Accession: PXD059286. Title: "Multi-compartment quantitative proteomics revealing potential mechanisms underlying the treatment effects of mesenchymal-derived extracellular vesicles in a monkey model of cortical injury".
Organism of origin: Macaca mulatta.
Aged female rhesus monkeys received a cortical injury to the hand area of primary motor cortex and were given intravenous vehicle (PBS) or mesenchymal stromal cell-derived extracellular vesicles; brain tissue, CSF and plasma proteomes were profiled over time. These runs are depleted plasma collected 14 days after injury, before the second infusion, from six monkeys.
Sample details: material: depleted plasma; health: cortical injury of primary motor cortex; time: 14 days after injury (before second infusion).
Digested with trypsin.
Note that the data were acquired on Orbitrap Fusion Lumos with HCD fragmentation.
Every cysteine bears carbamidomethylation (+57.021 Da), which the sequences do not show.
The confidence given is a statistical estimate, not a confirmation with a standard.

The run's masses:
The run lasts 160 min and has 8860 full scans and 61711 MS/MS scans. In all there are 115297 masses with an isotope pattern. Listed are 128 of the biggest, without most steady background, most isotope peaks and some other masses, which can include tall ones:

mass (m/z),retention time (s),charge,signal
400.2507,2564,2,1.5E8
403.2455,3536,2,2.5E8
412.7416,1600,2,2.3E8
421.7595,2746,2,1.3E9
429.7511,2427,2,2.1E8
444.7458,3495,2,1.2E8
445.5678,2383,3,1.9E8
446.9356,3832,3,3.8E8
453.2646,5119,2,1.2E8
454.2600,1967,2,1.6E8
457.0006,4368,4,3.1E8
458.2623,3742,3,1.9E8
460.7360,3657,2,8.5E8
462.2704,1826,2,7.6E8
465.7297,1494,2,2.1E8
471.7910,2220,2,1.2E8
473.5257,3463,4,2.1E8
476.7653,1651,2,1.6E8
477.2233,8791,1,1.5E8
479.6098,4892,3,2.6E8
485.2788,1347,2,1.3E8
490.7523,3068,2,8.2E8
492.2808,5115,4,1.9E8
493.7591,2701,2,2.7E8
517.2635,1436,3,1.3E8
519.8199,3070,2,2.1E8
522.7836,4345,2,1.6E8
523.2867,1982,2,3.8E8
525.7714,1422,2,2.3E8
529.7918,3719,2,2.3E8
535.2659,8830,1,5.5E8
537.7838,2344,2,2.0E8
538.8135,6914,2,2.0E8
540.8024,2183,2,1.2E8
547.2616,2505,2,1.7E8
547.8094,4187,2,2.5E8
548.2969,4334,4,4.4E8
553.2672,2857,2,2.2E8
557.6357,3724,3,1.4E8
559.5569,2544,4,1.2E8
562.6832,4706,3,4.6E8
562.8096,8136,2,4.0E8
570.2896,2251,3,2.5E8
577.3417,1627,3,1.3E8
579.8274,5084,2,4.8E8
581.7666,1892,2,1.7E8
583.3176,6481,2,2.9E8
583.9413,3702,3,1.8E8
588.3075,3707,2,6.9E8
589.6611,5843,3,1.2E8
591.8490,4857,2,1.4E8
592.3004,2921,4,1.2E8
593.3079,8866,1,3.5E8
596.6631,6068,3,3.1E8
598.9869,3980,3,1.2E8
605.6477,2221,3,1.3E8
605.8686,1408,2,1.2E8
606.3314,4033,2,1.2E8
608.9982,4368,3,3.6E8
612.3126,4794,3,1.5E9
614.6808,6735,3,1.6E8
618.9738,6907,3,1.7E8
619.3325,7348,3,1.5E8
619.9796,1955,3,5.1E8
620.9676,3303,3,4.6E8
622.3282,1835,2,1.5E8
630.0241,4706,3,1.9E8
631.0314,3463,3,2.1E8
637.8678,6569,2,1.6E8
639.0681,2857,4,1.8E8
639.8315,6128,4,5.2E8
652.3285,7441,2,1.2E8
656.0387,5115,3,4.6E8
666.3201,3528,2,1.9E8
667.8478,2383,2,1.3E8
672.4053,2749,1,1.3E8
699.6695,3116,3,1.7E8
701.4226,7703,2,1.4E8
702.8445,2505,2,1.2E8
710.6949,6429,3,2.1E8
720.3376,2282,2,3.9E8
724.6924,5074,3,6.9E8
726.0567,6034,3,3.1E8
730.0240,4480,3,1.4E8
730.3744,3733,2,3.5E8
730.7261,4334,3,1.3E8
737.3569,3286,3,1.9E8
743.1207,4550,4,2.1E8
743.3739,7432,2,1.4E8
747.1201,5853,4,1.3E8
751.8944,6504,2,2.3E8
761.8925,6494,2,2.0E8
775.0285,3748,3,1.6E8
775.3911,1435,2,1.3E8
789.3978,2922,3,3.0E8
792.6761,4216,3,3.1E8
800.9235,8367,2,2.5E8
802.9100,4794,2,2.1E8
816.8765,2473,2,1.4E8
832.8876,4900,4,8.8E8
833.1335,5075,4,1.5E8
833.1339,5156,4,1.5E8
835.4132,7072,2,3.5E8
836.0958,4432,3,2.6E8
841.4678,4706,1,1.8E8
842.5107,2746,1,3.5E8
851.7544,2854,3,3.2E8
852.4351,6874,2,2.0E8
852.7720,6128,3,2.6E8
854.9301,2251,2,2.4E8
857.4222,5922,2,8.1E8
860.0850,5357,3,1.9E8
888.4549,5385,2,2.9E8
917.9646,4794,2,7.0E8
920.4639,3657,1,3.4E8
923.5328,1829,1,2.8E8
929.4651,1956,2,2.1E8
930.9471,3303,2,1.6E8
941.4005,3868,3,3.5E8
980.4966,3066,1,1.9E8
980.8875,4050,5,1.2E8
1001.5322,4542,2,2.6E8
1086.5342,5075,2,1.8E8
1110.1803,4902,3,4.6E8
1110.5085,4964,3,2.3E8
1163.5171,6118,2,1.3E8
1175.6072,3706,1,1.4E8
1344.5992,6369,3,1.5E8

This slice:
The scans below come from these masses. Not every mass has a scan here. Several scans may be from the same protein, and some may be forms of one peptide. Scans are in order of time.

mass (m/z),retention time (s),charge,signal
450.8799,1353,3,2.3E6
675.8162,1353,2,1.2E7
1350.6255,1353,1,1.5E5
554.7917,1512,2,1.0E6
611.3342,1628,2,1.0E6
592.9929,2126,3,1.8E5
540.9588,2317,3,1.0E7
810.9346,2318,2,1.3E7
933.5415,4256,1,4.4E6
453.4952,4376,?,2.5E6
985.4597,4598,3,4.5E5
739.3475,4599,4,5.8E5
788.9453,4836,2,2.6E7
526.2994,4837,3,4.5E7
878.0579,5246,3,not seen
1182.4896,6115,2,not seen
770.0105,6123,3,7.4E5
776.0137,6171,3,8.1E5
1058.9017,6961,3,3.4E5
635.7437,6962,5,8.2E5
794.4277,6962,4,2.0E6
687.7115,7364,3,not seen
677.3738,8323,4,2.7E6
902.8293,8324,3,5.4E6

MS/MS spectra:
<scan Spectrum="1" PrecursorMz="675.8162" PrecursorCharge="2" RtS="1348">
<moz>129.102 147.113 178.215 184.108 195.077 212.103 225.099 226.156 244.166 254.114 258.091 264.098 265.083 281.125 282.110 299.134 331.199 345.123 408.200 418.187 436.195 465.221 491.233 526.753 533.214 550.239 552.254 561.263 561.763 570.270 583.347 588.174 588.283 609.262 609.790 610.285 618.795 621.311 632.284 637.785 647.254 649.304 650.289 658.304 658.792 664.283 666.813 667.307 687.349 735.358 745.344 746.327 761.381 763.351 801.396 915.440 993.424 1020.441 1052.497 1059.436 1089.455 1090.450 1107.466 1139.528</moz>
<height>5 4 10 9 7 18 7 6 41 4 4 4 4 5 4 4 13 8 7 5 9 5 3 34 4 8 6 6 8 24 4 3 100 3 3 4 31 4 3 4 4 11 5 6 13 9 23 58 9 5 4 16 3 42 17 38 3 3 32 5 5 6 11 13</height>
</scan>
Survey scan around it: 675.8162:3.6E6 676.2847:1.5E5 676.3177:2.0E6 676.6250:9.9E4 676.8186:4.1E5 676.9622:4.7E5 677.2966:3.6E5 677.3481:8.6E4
Matched peaks:
* 147.113 = y1
* 244.166 = y2
* 331.199 = y3
* 491.233 = y4
* 588.283 = y5
* 687.349 = y6
* 801.396 = y7
* 915.440 = y8
* 1052.497 = y9
* 526.753 = y9^2
* 1139.528 = y10
* 570.270 = y10^2
* 618.795 = y11^2
* 212.103 = b2
* 299.134 = b3
* 436.195 = b4
* 550.239 = b5
* 664.283 = b6
* 763.351 = b7
* 1020.441 = b9
* 1107.466 = b10
* 129.102 = y1-H2O
* 226.156 = y2-H2O
* 561.263 = y10-H2O^2
* 609.790 = y11-H2O^2
* 610.285 = y11-NH3^2
* 195.077 = b2-NH3
* 281.125 = b3-H2O
* 282.110 = b3-NH3
* 418.187 = b4-H2O
* 533.214 = b5-NH3
* 647.254 = b6-NH3
* 745.344 = b7-H2O
* 746.327 = b7-NH3
* 1089.455 = b10-H2O
* 1090.450 = b10-NH3
* 184.108 = a2
* 408.200 = a4
* 735.358 = a7
* 666.813 = parent-H2O^2
* 667.307 = parent-NH3^2
* 225.099 = int SH
* 258.091 = int PC
* 345.123 = int PCS
* 465.221 = int HNNV
* 649.304 = int PSHNNV
Hits: {"NPSHNNVPCSPK": 0.99}

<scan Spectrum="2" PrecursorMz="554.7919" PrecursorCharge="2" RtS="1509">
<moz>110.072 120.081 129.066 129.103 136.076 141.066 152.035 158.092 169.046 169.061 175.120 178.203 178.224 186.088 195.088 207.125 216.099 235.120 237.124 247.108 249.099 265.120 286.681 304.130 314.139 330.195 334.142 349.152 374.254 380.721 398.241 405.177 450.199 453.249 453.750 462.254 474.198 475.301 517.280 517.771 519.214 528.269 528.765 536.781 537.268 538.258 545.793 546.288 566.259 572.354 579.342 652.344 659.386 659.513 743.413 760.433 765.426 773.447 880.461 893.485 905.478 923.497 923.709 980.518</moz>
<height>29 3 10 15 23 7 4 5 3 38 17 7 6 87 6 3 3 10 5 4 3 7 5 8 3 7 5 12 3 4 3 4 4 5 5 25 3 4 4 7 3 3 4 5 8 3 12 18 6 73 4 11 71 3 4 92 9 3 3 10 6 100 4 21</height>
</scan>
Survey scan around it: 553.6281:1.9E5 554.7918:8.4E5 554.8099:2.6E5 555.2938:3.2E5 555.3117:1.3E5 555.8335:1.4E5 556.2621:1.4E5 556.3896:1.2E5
Matched peaks:
* 175.120 = y1
* 374.254 = y3
* 475.301 = y4
* 572.354 = y5
* 286.681 = y5^2
* 659.386 = y6
* 330.195 = y6^2
* 760.433 = y7
* 380.721 = y7^2
* 923.497 = y8
* 462.254 = y8^2
* 186.088 = b2
* 349.152 = b3
* 450.199 = b4
* 743.413 = y7-NH3
* 453.249 = y8-H2O^2
* 517.280 = y9-H2O^2
* 517.771 = y9-NH3^2
* 169.061 = b2-NH3
* 158.092 = a2
* 545.793 = parent-H2O^2
* 237.124 = int YT-CO
* 247.108 = int YT-H2O
* 265.120 = int YT
* 398.241 = int PTAK
* 136.076 = Imm-Y
* 453.750 = y8-H2O^2 isotope
Hits: {"GQYTSPTAKR": 0.99}

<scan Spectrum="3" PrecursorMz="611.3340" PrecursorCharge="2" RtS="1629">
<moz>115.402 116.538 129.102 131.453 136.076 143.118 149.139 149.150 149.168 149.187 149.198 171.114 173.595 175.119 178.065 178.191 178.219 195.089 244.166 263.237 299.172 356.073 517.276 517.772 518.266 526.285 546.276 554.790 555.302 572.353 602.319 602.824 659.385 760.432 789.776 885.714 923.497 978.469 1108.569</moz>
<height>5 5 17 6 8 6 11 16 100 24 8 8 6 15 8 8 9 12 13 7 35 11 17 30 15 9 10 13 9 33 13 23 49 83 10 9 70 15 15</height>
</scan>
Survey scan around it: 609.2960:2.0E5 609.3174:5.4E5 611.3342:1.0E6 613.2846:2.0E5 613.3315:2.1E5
Relative to scan 2, this peptide measures about 113.08 Da heavier. The peaks in common include scan 2's y1, y5, y6, y7 and y8. Shifted by that mass: that scan's b2 to 299.172 (b3 here).
Matched peaks:
* 175.119 = y1
* 572.353 = y5
* 659.385 = y6
* 760.432 = y7
* 923.497 = y8
* 526.285 = y9^2
* 1108.569 = y10
* 554.790 = y10^2
* 171.114 = b2
* 299.172 = b3
* 517.276 = y9-H2O^2
* 517.772 = y9-NH3^2
* 546.276 = y10-NH3^2
* 143.118 = a2
* 602.824 = parent-NH3^2
* 136.076 = Imm-Y
Hits: {"LGQYTSPTAKR": 0.99}

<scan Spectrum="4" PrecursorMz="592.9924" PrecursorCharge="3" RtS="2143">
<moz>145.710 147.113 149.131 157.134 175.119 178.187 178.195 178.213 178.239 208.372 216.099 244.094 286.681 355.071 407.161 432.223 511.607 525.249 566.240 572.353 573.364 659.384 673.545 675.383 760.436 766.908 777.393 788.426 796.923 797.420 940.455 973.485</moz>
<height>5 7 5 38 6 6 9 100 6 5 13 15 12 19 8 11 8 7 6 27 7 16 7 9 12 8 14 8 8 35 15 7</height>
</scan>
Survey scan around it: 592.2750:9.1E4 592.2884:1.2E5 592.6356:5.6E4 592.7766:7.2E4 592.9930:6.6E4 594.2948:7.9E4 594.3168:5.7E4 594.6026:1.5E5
Against scan 3, the neutral mass is about 555.30 Da heavier. The peaks in common include scan 3's y1, y5, y6 and y7.
Matched peaks:
* 175.119 = y1
* 572.353 = y5
* 286.681 = y5^2
* 659.384 = y6
* 760.436 = y7
* 675.383 = y12^2
* 796.923 = y14^2
* 157.134 = a2
Hits: {"AINEKLGQYTSPTAKR": 0.90}

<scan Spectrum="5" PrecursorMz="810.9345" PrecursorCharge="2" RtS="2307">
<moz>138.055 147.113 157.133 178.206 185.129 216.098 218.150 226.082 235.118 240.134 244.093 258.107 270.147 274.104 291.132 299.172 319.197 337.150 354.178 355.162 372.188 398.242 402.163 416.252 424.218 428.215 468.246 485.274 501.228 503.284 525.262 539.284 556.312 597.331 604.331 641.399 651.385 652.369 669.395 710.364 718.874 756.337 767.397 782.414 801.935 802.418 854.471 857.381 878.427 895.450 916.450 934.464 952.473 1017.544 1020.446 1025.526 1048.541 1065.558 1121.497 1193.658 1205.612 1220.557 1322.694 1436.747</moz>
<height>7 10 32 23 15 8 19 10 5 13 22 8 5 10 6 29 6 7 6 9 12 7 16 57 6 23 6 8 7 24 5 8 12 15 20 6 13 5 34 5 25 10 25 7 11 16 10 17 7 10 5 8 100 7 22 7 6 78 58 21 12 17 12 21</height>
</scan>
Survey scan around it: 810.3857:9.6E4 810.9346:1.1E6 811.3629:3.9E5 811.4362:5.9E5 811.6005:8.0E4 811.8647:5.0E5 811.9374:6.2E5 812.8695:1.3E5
Compared with scan 4, the neutral mass is about 156.10 Da lighter. Shifted by that mass, divided by the ion's charge: that scan's y5 to 416.252 (y4 here), y6 to 503.284 (y5 here), y7 to 604.331 (y6 here), y12^2 to 597.331 (y11^2 here), y14^2 to 718.874 (y13^2 here).
Matched peaks:
* 147.113 = y1
* 218.150 = y2
* 319.197 = y3
* 416.252 = y4
* 503.284 = y5
* 604.331 = y6
* 767.397 = y7
* 895.450 = y8
* 952.473 = y9
* 1065.558 = y10
* 1193.658 = y11
* 597.331 = y11^2
* 1322.694 = y12
* 1436.747 = y13
* 718.874 = y13^2
* 185.129 = b2
* 299.172 = b3
* 428.215 = b4
* 556.312 = b5
* 669.395 = b6
* 854.471 = b8
* 1017.544 = b9
* 1205.612 = b11
* 398.242 = y4-H2O
* 485.274 = y5-H2O
* 878.427 = y8-NH3
* 934.464 = y9-H2O
* 1048.541 = y10-NH3
* 710.364 = y13-NH3^2
* 539.284 = b5-NH3
* 651.385 = b6-H2O
* 652.369 = b6-NH3
* 157.133 = a2
* 641.399 = a6
* 801.935 = parent-H2O^2
* 802.418 = parent-NH3^2
* 216.098 = int NE-CO
* 226.082 = int NE-H2O
* 244.093 = int NE
* 270.147 = int PTA
* 354.178 = int NEK-H2O
* 372.188 = int NEK
Hits: {"AINEKLGQYTSPTAK": 0.99}
Probable second peptide in the scan: SGEQVTYTCATNYK, charge 2, m/z 811.36; its peaks: b3 274.104, b4 402.163, y3 424.218, b5 501.228, y6 756.337, y7 857.381, y8 1020.446, y9 1121.497, y10 1220.557

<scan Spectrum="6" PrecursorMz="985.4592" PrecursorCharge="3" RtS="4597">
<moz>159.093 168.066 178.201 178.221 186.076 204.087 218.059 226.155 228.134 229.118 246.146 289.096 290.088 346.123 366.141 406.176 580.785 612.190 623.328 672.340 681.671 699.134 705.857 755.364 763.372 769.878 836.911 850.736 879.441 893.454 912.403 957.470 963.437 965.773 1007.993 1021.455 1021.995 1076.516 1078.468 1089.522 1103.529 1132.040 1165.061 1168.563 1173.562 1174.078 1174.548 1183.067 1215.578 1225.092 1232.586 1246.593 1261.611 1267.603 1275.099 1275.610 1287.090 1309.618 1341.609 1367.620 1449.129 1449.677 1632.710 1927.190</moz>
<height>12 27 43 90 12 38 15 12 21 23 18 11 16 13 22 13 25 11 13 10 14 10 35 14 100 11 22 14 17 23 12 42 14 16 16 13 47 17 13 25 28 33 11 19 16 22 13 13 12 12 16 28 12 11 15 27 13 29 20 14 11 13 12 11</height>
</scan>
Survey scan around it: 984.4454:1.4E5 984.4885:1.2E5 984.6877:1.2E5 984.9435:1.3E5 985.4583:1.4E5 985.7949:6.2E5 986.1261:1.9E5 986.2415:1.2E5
Matched peaks:
* 246.146 = y2
* 406.176 = y3
* 912.403 = y8
* 580.785 = b10^2
* 705.857 = b12^2
* 763.372 = b13^2
* 836.911 = b14^2
* 893.454 = b15^2
* 957.470 = b16^2
* 1021.995 = b17^2
* 1103.529 = b18^2
* 1132.040 = b19^2
* 1246.593 = b21^2
* 1275.099 = b22^2
* 228.134 = y2-H2O
* 229.118 = y2-NH3
* 1173.562 = b20-H2O^2
* 1275.610 = b22^2 isotope
Hits: {"STRQRAACTQLHDFLQEYGTQGCQV": 0.99}

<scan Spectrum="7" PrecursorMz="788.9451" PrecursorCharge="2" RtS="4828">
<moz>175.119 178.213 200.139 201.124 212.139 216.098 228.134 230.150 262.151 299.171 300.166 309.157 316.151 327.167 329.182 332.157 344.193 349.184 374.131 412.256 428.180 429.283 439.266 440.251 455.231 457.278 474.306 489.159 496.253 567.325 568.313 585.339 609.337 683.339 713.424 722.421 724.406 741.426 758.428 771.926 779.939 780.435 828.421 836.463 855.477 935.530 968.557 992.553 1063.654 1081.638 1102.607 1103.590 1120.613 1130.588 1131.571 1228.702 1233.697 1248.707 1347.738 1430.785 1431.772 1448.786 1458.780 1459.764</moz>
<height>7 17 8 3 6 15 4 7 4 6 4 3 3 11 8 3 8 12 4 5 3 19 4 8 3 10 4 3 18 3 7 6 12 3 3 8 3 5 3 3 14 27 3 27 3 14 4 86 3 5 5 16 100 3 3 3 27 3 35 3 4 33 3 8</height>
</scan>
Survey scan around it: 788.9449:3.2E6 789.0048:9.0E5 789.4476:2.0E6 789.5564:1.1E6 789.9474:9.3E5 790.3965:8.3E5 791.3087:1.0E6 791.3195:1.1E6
Matched peaks:
* 175.119 = y1
* 262.151 = y2
* 349.184 = y3
* 496.253 = y4
* 609.337 = y5
* 722.421 = y6
* 836.463 = y7
* 935.530 = y8
* 992.553 = y9
* 1120.613 = y10
* 1233.697 = y11
* 1347.738 = y12
* 1448.786 = y13
* 230.150 = b2
* 344.193 = b3
* 457.278 = b4
* 585.339 = b5
* 741.426 = b7
* 855.477 = b8
* 968.557 = b9
* 1081.638 = b10
* 1228.702 = b11
* 332.157 = y3-NH3
* 1102.607 = y10-H2O
* 1103.590 = y10-NH3
* 1430.785 = y13-H2O
* 1431.772 = y13-NH3
* 212.139 = b2-H2O
* 327.167 = b3-NH3
* 439.266 = b4-H2O
* 440.251 = b4-NH3
* 567.325 = b5-H2O
* 568.313 = b5-NH3
* 724.406 = b7-NH3
* 429.283 = a4
* 779.939 = parent-H2O^2
* 780.435 = parent-NH3^2
* 200.139 = int NI-CO
* 216.098 = int TN
* 228.134 = int NI
* 299.171 = int IQG
* 329.182 = int TNI
Hits: {"KTNIQGVNLLFSSR": 0.99}

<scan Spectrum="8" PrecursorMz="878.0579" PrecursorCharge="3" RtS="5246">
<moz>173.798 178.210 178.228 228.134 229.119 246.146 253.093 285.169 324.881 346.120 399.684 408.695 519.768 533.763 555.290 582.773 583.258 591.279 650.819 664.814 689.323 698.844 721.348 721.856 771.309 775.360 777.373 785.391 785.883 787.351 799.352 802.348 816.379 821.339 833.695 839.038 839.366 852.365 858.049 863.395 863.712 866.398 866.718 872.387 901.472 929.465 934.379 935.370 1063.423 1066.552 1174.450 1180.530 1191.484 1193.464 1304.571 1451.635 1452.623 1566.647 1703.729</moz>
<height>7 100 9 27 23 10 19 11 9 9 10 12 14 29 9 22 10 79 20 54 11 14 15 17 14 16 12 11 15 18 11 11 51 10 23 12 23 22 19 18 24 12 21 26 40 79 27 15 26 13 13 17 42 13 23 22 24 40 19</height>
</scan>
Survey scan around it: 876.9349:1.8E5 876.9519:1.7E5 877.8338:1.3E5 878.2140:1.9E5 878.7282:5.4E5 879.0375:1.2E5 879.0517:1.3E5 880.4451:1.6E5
Matched peaks: none made
Hits: no confident match

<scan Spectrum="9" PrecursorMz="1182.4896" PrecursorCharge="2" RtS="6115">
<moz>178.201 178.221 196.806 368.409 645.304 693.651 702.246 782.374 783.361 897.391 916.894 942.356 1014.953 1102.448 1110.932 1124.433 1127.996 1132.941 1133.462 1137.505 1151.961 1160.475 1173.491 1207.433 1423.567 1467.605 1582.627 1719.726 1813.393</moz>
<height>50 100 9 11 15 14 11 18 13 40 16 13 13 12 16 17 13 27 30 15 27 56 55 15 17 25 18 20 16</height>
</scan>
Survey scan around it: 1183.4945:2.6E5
Matched peaks:
* 1207.433 = y10
* 1467.605 = y12
* 1582.627 = y13
* 916.894 = y15^2
* 645.304 = b6
* 782.374 = b7
* 897.391 = b8
* 1102.448 = y18-H2O^2
* 1173.491 = parent-H2O^2
Hits: {"AACTQLHDFLQEYGTQGCQV with a calcium ion in place of two protons (+37.947 Da) (unlocalised)": 0.40}

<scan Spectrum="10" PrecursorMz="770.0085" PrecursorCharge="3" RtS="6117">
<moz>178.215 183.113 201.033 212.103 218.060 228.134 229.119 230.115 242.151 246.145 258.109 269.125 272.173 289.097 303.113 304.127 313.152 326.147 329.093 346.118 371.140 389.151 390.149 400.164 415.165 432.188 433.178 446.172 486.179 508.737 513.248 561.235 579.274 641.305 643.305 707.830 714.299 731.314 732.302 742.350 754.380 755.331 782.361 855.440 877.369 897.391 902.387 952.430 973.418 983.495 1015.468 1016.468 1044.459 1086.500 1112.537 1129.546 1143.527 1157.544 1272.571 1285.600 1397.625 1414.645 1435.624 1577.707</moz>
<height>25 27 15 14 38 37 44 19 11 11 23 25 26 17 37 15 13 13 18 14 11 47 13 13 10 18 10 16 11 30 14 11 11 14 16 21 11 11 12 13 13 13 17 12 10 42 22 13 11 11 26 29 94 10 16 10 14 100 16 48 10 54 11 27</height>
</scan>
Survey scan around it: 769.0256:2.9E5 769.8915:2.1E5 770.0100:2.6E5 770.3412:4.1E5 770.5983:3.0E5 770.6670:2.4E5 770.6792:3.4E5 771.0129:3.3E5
Matched peaks:
* 246.145 = y2
* 731.314 = y7
* 303.113 = b3
* 782.361 = b7
* 897.391 = b8
* 1044.459 = b9
* 1157.544 = b10
* 579.274 = b10^2
* 1285.600 = b11
* 643.305 = b11^2
* 1414.645 = b12
* 707.830 = b12^2
* 1577.707 = b13
* 228.134 = y2-H2O
* 229.119 = y2-NH3
* 389.151 = y3-NH3
* 446.172 = y4-NH3
* 1397.625 = b12-NH3
* 1016.468 = a9
* 1129.546 = a10
* 212.103 = int T(-h2o)Q
* 218.060 = int GC
* 230.115 = int TQ
* 242.151 = int QL
* 258.109 = int QE
* 269.125 = int GT(-h2o)Q
* 289.097 = int CQ
* 326.147 = int GT(-h2o)QG
* 346.118 = int QGC
* 400.164 = int HDF
* 432.188 = int YGT(-h2o)Q
* 513.248 = int LHDF
Hits: {"AACTQLHDFLQEYGT(-h2o)QGCQV": 0.35}

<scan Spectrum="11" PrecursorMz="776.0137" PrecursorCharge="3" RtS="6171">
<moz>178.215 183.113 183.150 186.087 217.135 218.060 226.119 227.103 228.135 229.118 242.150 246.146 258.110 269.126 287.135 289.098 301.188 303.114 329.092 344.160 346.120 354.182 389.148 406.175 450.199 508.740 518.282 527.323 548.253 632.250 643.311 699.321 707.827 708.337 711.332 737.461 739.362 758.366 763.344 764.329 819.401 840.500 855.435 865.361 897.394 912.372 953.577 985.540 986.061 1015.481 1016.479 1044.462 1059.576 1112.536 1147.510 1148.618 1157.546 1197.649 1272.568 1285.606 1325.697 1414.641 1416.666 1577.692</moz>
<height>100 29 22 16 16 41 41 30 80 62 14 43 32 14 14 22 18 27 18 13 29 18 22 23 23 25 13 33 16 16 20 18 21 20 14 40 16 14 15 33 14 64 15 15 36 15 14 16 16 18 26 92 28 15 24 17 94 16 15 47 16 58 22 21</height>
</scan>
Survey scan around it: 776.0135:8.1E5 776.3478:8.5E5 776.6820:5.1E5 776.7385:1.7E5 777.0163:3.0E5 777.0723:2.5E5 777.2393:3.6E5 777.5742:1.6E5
Compared with scan 6, the neutral mass is about 628.34 Da lighter. Recurring here: scan 6's y2 and y3. Shifted by that mass, divided by the ion's charge: that scan's b16^2 to 643.311 (b11^2 here), b17^2 to 707.827 (b12^2 here).
Matched peaks:
* 246.146 = y2
* 406.175 = y3
* 303.114 = b3
* 897.394 = b8
* 1044.462 = b9
* 1157.546 = b10
* 1285.606 = b11
* 643.311 = b11^2
* 1414.641 = b12
* 707.827 = b12^2
* 228.135 = y2-H2O
* 229.118 = y2-NH3
* 389.148 = y3-NH3
* 699.321 = b12-NH3^2
* 269.126 = int GTQ-H2O
* 287.135 = int GTQ
* 344.160 = int GTQG
* 346.120 = int QGC
* 450.199 = int YGTQ
Hits: {"AACTQLHDFLQEYGTQGCQV": 0.90}

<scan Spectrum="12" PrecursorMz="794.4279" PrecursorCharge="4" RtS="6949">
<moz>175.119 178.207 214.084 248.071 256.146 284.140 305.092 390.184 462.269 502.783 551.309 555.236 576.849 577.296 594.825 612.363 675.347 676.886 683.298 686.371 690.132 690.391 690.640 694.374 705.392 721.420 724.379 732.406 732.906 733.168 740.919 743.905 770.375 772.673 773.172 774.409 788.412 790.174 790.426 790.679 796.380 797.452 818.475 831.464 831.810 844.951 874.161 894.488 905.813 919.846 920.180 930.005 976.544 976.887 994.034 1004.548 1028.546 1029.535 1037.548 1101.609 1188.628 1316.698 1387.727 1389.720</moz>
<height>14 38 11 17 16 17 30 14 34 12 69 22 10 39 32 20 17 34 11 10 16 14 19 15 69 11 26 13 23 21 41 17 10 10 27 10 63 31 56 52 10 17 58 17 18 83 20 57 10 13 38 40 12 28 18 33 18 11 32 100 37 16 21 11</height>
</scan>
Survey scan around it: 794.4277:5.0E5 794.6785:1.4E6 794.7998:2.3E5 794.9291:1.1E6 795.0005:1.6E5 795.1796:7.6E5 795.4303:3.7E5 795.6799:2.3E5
Matched peaks:
* 175.119 = y1
* 462.269 = y4
* 577.296 = y5
* 705.392 = y6
* 818.475 = y7
* 1004.548 = y8
* 502.783 = y8^2
* 1101.609 = y9
* 551.309 = y9^2
* 594.825 = y10^2
* 1316.698 = y11
* 1387.727 = y12
* 694.374 = y12^2
* 743.905 = y13^2
* 874.161 = y23^3
* 919.846 = y24^3
* 976.544 = y26^3
* 772.673 = y27^4
* 248.071 = b2
* 305.092 = b3
* 555.236 = b5
* 683.298 = b6
* 796.380 = b7
* 724.379 = b13^2
* 788.412 = b14^2
* 844.951 = b15^2
* 894.488 = b16^2
* 930.005 = b17^2
* 994.034 = b18^2
* 1037.548 = b19^2
* 390.184 = b7-NH3^2
* 1028.546 = b19-H2O^2
* 790.174 = parent-NH3^4
* 256.146 = int PW-CO
* 284.140 = int PW
* 790.426 = parent-NH3^4 isotope
* 790.679 = parent-NH3^4 2nd isotope
* 920.180 = y24^3 isotope
* 976.887 = y26^3 isotope
Hits: {"SCGLHQLLRGPEVQLVAQSPWLKDSLSR": 0.99}

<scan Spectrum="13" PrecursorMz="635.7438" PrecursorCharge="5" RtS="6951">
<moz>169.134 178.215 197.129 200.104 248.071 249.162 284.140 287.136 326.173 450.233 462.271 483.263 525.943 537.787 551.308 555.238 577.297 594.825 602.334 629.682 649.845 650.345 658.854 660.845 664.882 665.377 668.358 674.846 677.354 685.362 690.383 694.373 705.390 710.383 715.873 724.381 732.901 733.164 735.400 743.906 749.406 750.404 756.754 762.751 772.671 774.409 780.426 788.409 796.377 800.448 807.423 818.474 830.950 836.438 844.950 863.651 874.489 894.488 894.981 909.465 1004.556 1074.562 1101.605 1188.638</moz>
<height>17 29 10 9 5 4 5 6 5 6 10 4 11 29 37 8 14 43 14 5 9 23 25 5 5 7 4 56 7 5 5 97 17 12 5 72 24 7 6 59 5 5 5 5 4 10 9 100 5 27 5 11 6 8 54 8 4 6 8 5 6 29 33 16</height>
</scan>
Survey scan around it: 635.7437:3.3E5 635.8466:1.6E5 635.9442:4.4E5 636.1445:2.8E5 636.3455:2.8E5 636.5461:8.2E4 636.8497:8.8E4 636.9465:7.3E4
Same neutral mass as scan 12, in a different charge state and at about the same time. The peaks in common include that scan's y6, y7, y8, y9, y9^2, y10^2, y12^2 and y13^2.
Matched peaks:
* 462.271 = y4
* 577.297 = y5
* 705.390 = y6
* 818.474 = y7
* 1004.556 = y8
* 1101.605 = y9
* 551.308 = y9^2
* 1188.638 = y10
* 594.825 = y10^2
* 658.854 = y11^2
* 694.373 = y12^2
* 743.906 = y13^2
* 800.448 = y14^2
* 248.071 = b2
* 555.238 = b5
* 796.377 = b7
* 909.465 = b8
* 674.846 = b12^2
* 450.233 = b12^3
* 724.381 = b13^2
* 788.409 = b14^2
* 525.943 = b14^3
* 844.950 = b15^2
* 894.488 = b16^2
* 649.845 = y11-H2O^2
* 650.345 = y11-NH3^2
* 685.362 = y12-H2O^2
* 735.400 = y13-NH3^2
* 715.873 = b13-NH3^2
* 836.438 = b15-NH3^2
* 200.104 = int AQ
* 284.140 = int PW
* 287.136 = int AQS
* 326.173 = int PEV
Hits: {"SCGLHQLLRGPEVQLVAQSPWLKDSLSR": 0.99}

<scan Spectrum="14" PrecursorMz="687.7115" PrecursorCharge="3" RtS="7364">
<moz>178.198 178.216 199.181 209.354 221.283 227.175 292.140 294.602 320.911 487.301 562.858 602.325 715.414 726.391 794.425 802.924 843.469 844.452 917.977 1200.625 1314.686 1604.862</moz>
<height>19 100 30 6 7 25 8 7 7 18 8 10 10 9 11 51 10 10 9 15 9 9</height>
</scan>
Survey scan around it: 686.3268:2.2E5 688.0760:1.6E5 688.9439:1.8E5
Matched peaks:
* 487.301 = y4
* 602.325 = y5
* 715.414 = y6
* 843.469 = y7
* 1200.625 = y10
* 802.924 = y14^2
* 917.977 = y16^2
* 227.175 = b2
* 844.452 = b15^2
* 199.181 = a2
* 292.140 = int PGH
Hits: {"ILMVPGHLDEIQLDIQAR": 0.90}

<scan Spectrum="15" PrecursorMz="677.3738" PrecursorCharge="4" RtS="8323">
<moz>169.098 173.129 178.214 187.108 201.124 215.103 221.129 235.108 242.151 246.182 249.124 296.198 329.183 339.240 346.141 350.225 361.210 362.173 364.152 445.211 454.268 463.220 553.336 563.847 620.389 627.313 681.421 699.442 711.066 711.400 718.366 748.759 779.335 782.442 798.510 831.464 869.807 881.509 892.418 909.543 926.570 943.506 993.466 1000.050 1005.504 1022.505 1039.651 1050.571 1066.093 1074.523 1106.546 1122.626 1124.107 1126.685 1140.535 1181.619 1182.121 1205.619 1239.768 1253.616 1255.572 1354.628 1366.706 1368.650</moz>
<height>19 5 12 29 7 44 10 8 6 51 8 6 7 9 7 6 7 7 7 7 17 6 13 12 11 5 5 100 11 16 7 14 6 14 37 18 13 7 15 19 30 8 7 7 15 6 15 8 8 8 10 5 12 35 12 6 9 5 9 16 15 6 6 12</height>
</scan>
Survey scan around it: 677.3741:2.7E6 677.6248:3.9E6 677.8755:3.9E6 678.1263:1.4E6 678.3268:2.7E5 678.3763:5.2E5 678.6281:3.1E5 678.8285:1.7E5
Matched peaks:
* 246.182 = y2
* 361.210 = y3
* 699.442 = y6
* 350.225 = y6^2
* 798.510 = y7
* 926.570 = y8
* 1039.651 = y9
* 1126.685 = y10
* 563.847 = y10^2
* 1239.768 = y11
* 620.389 = y11^2
* 1066.093 = y19^2
* 711.066 = y19^3
* 1122.626 = y20^2
* 748.759 = y20^3
* 782.442 = y21^3
* 831.464 = y22^3
* 869.807 = y23^3
* 215.103 = b2
* 362.173 = b3
* 463.220 = b4
* 1354.628 = b12
* 909.543 = y8-NH3
* 445.211 = b4-H2O
* 187.108 = a2
* 173.129 = int LS-CO
* 201.124 = int LS
* 221.129 = int FT-CO
* 242.151 = int LQ
* 249.124 = int FT
* 329.183 = int SLQ
* 339.240 = int PLK
* 346.141 = int DFT-H2O
* 364.152 = int DFT
* 454.268 = int PLKD
* 553.336 = int PLKDV
* 711.400 = y19^3 isotope
Hits: {"VDFTLSSDRDFALLSLQVPLKDVK": 0.99}

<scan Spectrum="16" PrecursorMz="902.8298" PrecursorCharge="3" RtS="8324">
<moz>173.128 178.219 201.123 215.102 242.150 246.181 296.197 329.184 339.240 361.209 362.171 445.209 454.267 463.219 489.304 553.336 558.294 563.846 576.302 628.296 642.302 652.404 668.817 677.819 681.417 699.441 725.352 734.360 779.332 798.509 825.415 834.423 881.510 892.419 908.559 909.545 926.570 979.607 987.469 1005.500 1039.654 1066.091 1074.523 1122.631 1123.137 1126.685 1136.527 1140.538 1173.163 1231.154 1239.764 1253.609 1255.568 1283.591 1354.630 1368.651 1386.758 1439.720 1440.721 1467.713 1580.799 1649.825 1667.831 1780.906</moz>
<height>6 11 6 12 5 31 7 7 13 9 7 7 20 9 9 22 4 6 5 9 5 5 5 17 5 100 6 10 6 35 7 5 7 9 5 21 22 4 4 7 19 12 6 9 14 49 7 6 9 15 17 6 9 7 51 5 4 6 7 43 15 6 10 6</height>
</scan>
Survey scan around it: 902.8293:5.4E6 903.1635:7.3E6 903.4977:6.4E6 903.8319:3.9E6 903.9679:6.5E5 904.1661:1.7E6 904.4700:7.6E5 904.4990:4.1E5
Same neutral mass as scan 15, in a different charge state and at about the same time. Shared peaks include scan 15's y7, y8, y9, y10, y10^2, y11, y19^2 and y20^2.
Matched peaks:
* 246.181 = y2
* 361.209 = y3
* 489.304 = y4
* 699.441 = y6
* 798.509 = y7
* 926.570 = y8
* 1039.654 = y9
* 1126.685 = y10
* 563.846 = y10^2
* 1239.764 = y11
* 1066.091 = y19^2
* 1122.631 = y20^2
* 1173.163 = y21^2
* 215.102 = b2
* 362.171 = b3
* 463.219 = b4
* 576.302 = b5
* 1136.527 = b10
* 1283.591 = b11
* 642.302 = b11^2
* 1354.630 = b12
* 677.819 = b12^2
* 1467.713 = b13
* 734.360 = b13^2
* 1580.799 = b14
* 1667.831 = b15
* 834.423 = b15^2
* 1780.906 = b16
* 1231.154 = b22^2
* 908.559 = y8-H2O
* 909.545 = y8-NH3
* 445.209 = b4-H2O
* 558.294 = b5-H2O
* 668.817 = b12-H2O^2
* 725.352 = b13-H2O^2
* 1649.825 = b15-H2O
* 825.415 = b15-H2O^2
* 1439.720 = a13
* 173.128 = int LS-CO
* 201.123 = int LS
* 242.150 = int LQ
* 329.184 = int SLQ
* 339.240 = int PLK
* 454.267 = int PLKD
* 553.336 = int PLKDV
* 1123.137 = y20^2 isotope
* 1440.721 = a13 isotope
Hits: {"VDFTLSSDRDFALLSLQVPLKDVK": 0.99}

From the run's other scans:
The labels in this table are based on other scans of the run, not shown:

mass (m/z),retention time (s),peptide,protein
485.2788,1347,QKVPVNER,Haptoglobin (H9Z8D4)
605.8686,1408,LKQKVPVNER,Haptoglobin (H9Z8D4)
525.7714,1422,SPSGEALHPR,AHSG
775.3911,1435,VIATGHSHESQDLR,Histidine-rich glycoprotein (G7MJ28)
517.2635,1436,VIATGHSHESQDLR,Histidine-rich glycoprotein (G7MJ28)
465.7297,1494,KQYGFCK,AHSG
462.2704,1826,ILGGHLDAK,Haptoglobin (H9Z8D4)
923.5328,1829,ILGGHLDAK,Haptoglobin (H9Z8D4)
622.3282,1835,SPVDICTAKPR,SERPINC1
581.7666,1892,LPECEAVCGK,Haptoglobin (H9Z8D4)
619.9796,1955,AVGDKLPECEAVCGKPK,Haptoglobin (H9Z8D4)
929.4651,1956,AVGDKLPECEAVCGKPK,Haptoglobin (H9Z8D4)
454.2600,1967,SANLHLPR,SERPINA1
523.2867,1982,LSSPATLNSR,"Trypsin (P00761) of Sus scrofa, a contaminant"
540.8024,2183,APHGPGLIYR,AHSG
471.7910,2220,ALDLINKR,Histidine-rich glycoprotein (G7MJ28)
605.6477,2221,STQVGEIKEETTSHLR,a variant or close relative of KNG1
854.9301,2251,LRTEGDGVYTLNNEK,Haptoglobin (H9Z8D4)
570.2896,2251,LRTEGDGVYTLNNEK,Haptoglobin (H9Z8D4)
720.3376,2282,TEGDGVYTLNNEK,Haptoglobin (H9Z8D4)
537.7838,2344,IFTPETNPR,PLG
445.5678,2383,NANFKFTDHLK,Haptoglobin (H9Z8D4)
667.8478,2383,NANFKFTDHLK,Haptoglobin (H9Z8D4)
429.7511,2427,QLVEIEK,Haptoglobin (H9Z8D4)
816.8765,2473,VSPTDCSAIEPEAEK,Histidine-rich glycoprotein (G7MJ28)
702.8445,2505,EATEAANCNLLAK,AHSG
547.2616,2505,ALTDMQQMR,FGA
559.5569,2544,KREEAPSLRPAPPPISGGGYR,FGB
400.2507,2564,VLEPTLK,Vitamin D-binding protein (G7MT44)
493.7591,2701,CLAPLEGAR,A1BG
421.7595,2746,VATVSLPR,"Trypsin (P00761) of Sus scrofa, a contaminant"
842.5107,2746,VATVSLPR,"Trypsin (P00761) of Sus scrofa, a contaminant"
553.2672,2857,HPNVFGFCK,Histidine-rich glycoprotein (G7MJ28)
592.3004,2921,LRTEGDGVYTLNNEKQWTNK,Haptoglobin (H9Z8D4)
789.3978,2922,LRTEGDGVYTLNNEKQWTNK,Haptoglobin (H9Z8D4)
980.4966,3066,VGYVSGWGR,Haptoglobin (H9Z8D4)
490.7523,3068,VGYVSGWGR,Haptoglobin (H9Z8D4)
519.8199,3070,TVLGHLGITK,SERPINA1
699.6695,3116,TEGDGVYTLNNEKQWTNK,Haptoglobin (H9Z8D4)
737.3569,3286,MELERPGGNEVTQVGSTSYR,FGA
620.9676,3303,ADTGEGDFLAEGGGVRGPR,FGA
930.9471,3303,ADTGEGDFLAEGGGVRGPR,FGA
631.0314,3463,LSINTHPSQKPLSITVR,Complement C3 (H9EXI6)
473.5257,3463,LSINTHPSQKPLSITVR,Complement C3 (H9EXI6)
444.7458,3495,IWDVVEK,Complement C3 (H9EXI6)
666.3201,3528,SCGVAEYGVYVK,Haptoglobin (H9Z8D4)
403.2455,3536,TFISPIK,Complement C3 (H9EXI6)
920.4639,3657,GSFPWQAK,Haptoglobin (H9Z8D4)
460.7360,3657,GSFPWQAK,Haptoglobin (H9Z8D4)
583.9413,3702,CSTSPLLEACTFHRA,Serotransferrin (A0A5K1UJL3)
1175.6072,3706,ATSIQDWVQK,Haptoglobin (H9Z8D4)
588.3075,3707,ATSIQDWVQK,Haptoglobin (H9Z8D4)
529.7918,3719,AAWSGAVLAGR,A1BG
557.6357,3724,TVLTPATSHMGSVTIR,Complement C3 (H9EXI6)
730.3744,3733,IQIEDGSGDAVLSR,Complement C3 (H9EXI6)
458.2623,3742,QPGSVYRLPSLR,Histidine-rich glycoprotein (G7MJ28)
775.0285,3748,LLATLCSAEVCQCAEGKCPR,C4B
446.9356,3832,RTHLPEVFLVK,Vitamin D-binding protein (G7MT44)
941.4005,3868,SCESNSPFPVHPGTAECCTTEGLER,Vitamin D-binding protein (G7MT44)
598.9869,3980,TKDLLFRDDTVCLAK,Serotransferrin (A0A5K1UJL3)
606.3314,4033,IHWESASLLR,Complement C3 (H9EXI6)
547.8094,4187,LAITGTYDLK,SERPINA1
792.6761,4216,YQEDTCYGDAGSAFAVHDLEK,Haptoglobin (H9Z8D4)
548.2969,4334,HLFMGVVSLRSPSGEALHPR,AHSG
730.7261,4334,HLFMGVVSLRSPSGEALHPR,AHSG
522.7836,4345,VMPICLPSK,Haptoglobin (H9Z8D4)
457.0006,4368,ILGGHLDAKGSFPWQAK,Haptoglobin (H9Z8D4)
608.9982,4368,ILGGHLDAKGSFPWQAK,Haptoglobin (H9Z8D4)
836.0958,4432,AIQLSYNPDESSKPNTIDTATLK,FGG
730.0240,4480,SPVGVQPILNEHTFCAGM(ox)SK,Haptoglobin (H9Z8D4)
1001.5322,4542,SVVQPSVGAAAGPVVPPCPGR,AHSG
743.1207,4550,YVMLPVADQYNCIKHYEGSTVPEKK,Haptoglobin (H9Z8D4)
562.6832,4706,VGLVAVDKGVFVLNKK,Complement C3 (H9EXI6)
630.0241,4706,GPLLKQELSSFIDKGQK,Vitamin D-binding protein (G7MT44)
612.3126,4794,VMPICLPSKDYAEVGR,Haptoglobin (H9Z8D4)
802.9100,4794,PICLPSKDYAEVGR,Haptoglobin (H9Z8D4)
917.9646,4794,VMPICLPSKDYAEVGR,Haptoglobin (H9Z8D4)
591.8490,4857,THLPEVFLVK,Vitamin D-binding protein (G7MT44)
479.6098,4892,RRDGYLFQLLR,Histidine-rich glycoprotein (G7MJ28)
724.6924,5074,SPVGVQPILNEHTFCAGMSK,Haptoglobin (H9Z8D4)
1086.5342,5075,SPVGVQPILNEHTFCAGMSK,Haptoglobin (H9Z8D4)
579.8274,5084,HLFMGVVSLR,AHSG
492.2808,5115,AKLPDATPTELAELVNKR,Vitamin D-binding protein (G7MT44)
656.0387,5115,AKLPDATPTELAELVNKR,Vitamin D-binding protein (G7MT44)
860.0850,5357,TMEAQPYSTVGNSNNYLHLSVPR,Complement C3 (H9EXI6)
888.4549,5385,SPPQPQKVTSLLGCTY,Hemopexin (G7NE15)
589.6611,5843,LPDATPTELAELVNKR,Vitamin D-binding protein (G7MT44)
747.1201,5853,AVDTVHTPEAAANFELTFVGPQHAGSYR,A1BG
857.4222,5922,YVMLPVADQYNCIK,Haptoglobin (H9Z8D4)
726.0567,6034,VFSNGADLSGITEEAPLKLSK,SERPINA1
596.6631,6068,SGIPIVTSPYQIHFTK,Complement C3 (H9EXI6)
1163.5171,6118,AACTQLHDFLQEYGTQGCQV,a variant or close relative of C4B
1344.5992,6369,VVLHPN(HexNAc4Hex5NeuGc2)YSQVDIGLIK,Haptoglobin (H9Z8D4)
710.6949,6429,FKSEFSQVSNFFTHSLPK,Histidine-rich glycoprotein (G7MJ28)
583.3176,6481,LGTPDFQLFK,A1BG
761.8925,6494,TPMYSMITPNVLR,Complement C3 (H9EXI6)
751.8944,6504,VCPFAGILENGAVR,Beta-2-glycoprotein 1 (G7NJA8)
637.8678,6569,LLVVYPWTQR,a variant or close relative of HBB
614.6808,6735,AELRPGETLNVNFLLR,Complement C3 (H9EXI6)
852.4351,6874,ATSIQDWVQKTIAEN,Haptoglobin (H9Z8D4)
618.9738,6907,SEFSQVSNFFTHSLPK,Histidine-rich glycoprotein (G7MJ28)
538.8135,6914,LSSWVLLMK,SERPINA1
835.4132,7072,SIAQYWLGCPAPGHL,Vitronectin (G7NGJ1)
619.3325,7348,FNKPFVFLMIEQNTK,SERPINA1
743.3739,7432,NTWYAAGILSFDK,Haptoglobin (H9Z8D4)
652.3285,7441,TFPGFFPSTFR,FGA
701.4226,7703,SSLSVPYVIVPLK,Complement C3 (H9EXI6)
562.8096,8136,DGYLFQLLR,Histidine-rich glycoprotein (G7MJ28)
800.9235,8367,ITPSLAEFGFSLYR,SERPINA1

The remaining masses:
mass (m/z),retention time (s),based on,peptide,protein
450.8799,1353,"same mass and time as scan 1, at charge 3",NPSHNNVPCSPK,C4B
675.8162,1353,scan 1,NPSHNNVPCSPK,C4B
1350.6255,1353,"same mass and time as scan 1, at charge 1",NPSHNNVPCSPK,C4B
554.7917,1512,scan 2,GQYTSPTAKR,a variant or close relative of C4B
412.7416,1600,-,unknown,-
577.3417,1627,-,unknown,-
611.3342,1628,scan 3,LGQYTSPTAKR,a variant or close relative of C4B
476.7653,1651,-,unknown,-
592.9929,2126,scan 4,AINEKLGQYTSPTAKR,a variant or close relative of C4B
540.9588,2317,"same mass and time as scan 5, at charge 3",AINEKLGQYTSPTAK,a variant or close relative of C4B
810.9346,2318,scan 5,AINEKLGQYTSPTAK,a variant or close relative of C4B
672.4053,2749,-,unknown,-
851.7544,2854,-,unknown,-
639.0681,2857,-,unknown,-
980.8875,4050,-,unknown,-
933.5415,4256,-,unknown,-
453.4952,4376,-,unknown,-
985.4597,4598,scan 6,STRQRAACTQLHDFLQEYGTQGCQV,a variant or close relative of C4B
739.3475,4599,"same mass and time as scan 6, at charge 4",STRQRAACTQLHDFLQEYGTQGCQV,a variant or close relative of C4B
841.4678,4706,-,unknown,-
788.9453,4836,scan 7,KTNIQGVNLLFSSR,C4B
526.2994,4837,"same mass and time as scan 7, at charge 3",KTNIQGVNLLFSSR,C4B
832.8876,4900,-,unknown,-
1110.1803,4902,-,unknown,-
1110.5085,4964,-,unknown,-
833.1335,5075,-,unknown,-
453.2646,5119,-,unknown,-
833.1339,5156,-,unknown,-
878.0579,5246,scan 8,unknown,-
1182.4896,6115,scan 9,"AACTQLHDFLQEYGTQGCQV, carrying a calcium ion in place of two protons (+37.947 Da) at an undetermined site (only a guess)","a variant or close relative of C4B, if the peptide is right"
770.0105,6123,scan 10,AACTQLHDFLQEYGT(-h2o)QGCQV (only a guess),"a variant or close relative of C4B, if the peptide is right"
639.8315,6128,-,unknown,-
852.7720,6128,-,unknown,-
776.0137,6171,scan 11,AACTQLHDFLQEYGTQGCQV,a variant or close relative of C4B
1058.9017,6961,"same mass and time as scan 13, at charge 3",SCGLHQLLRGPEVQLVAQSPWLKDSLSR,C4B
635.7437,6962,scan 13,SCGLHQLLRGPEVQLVAQSPWLKDSLSR,C4B
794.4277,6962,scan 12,SCGLHQLLRGPEVQLVAQSPWLKDSLSR,C4B
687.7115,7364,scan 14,ILMVPGHLDEIQLDIQAR,a variant or close relative of C4B
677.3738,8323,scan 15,VDFTLSSDRDFALLSLQVPLKDVK,C4B
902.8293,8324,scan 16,VDFTLSSDRDFALLSLQVPLKDVK,C4B
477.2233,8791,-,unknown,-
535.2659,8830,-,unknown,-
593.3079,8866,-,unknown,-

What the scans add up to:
- Scans 1, 2, 3, 4, 5, 6, 7, 11, 12, 13, 14, 15 and 16: 11 peptides of Complement C4-B preproprotein (C4B, H9YW54) or of its close relatives. Scans 9 and 10 may belong here too.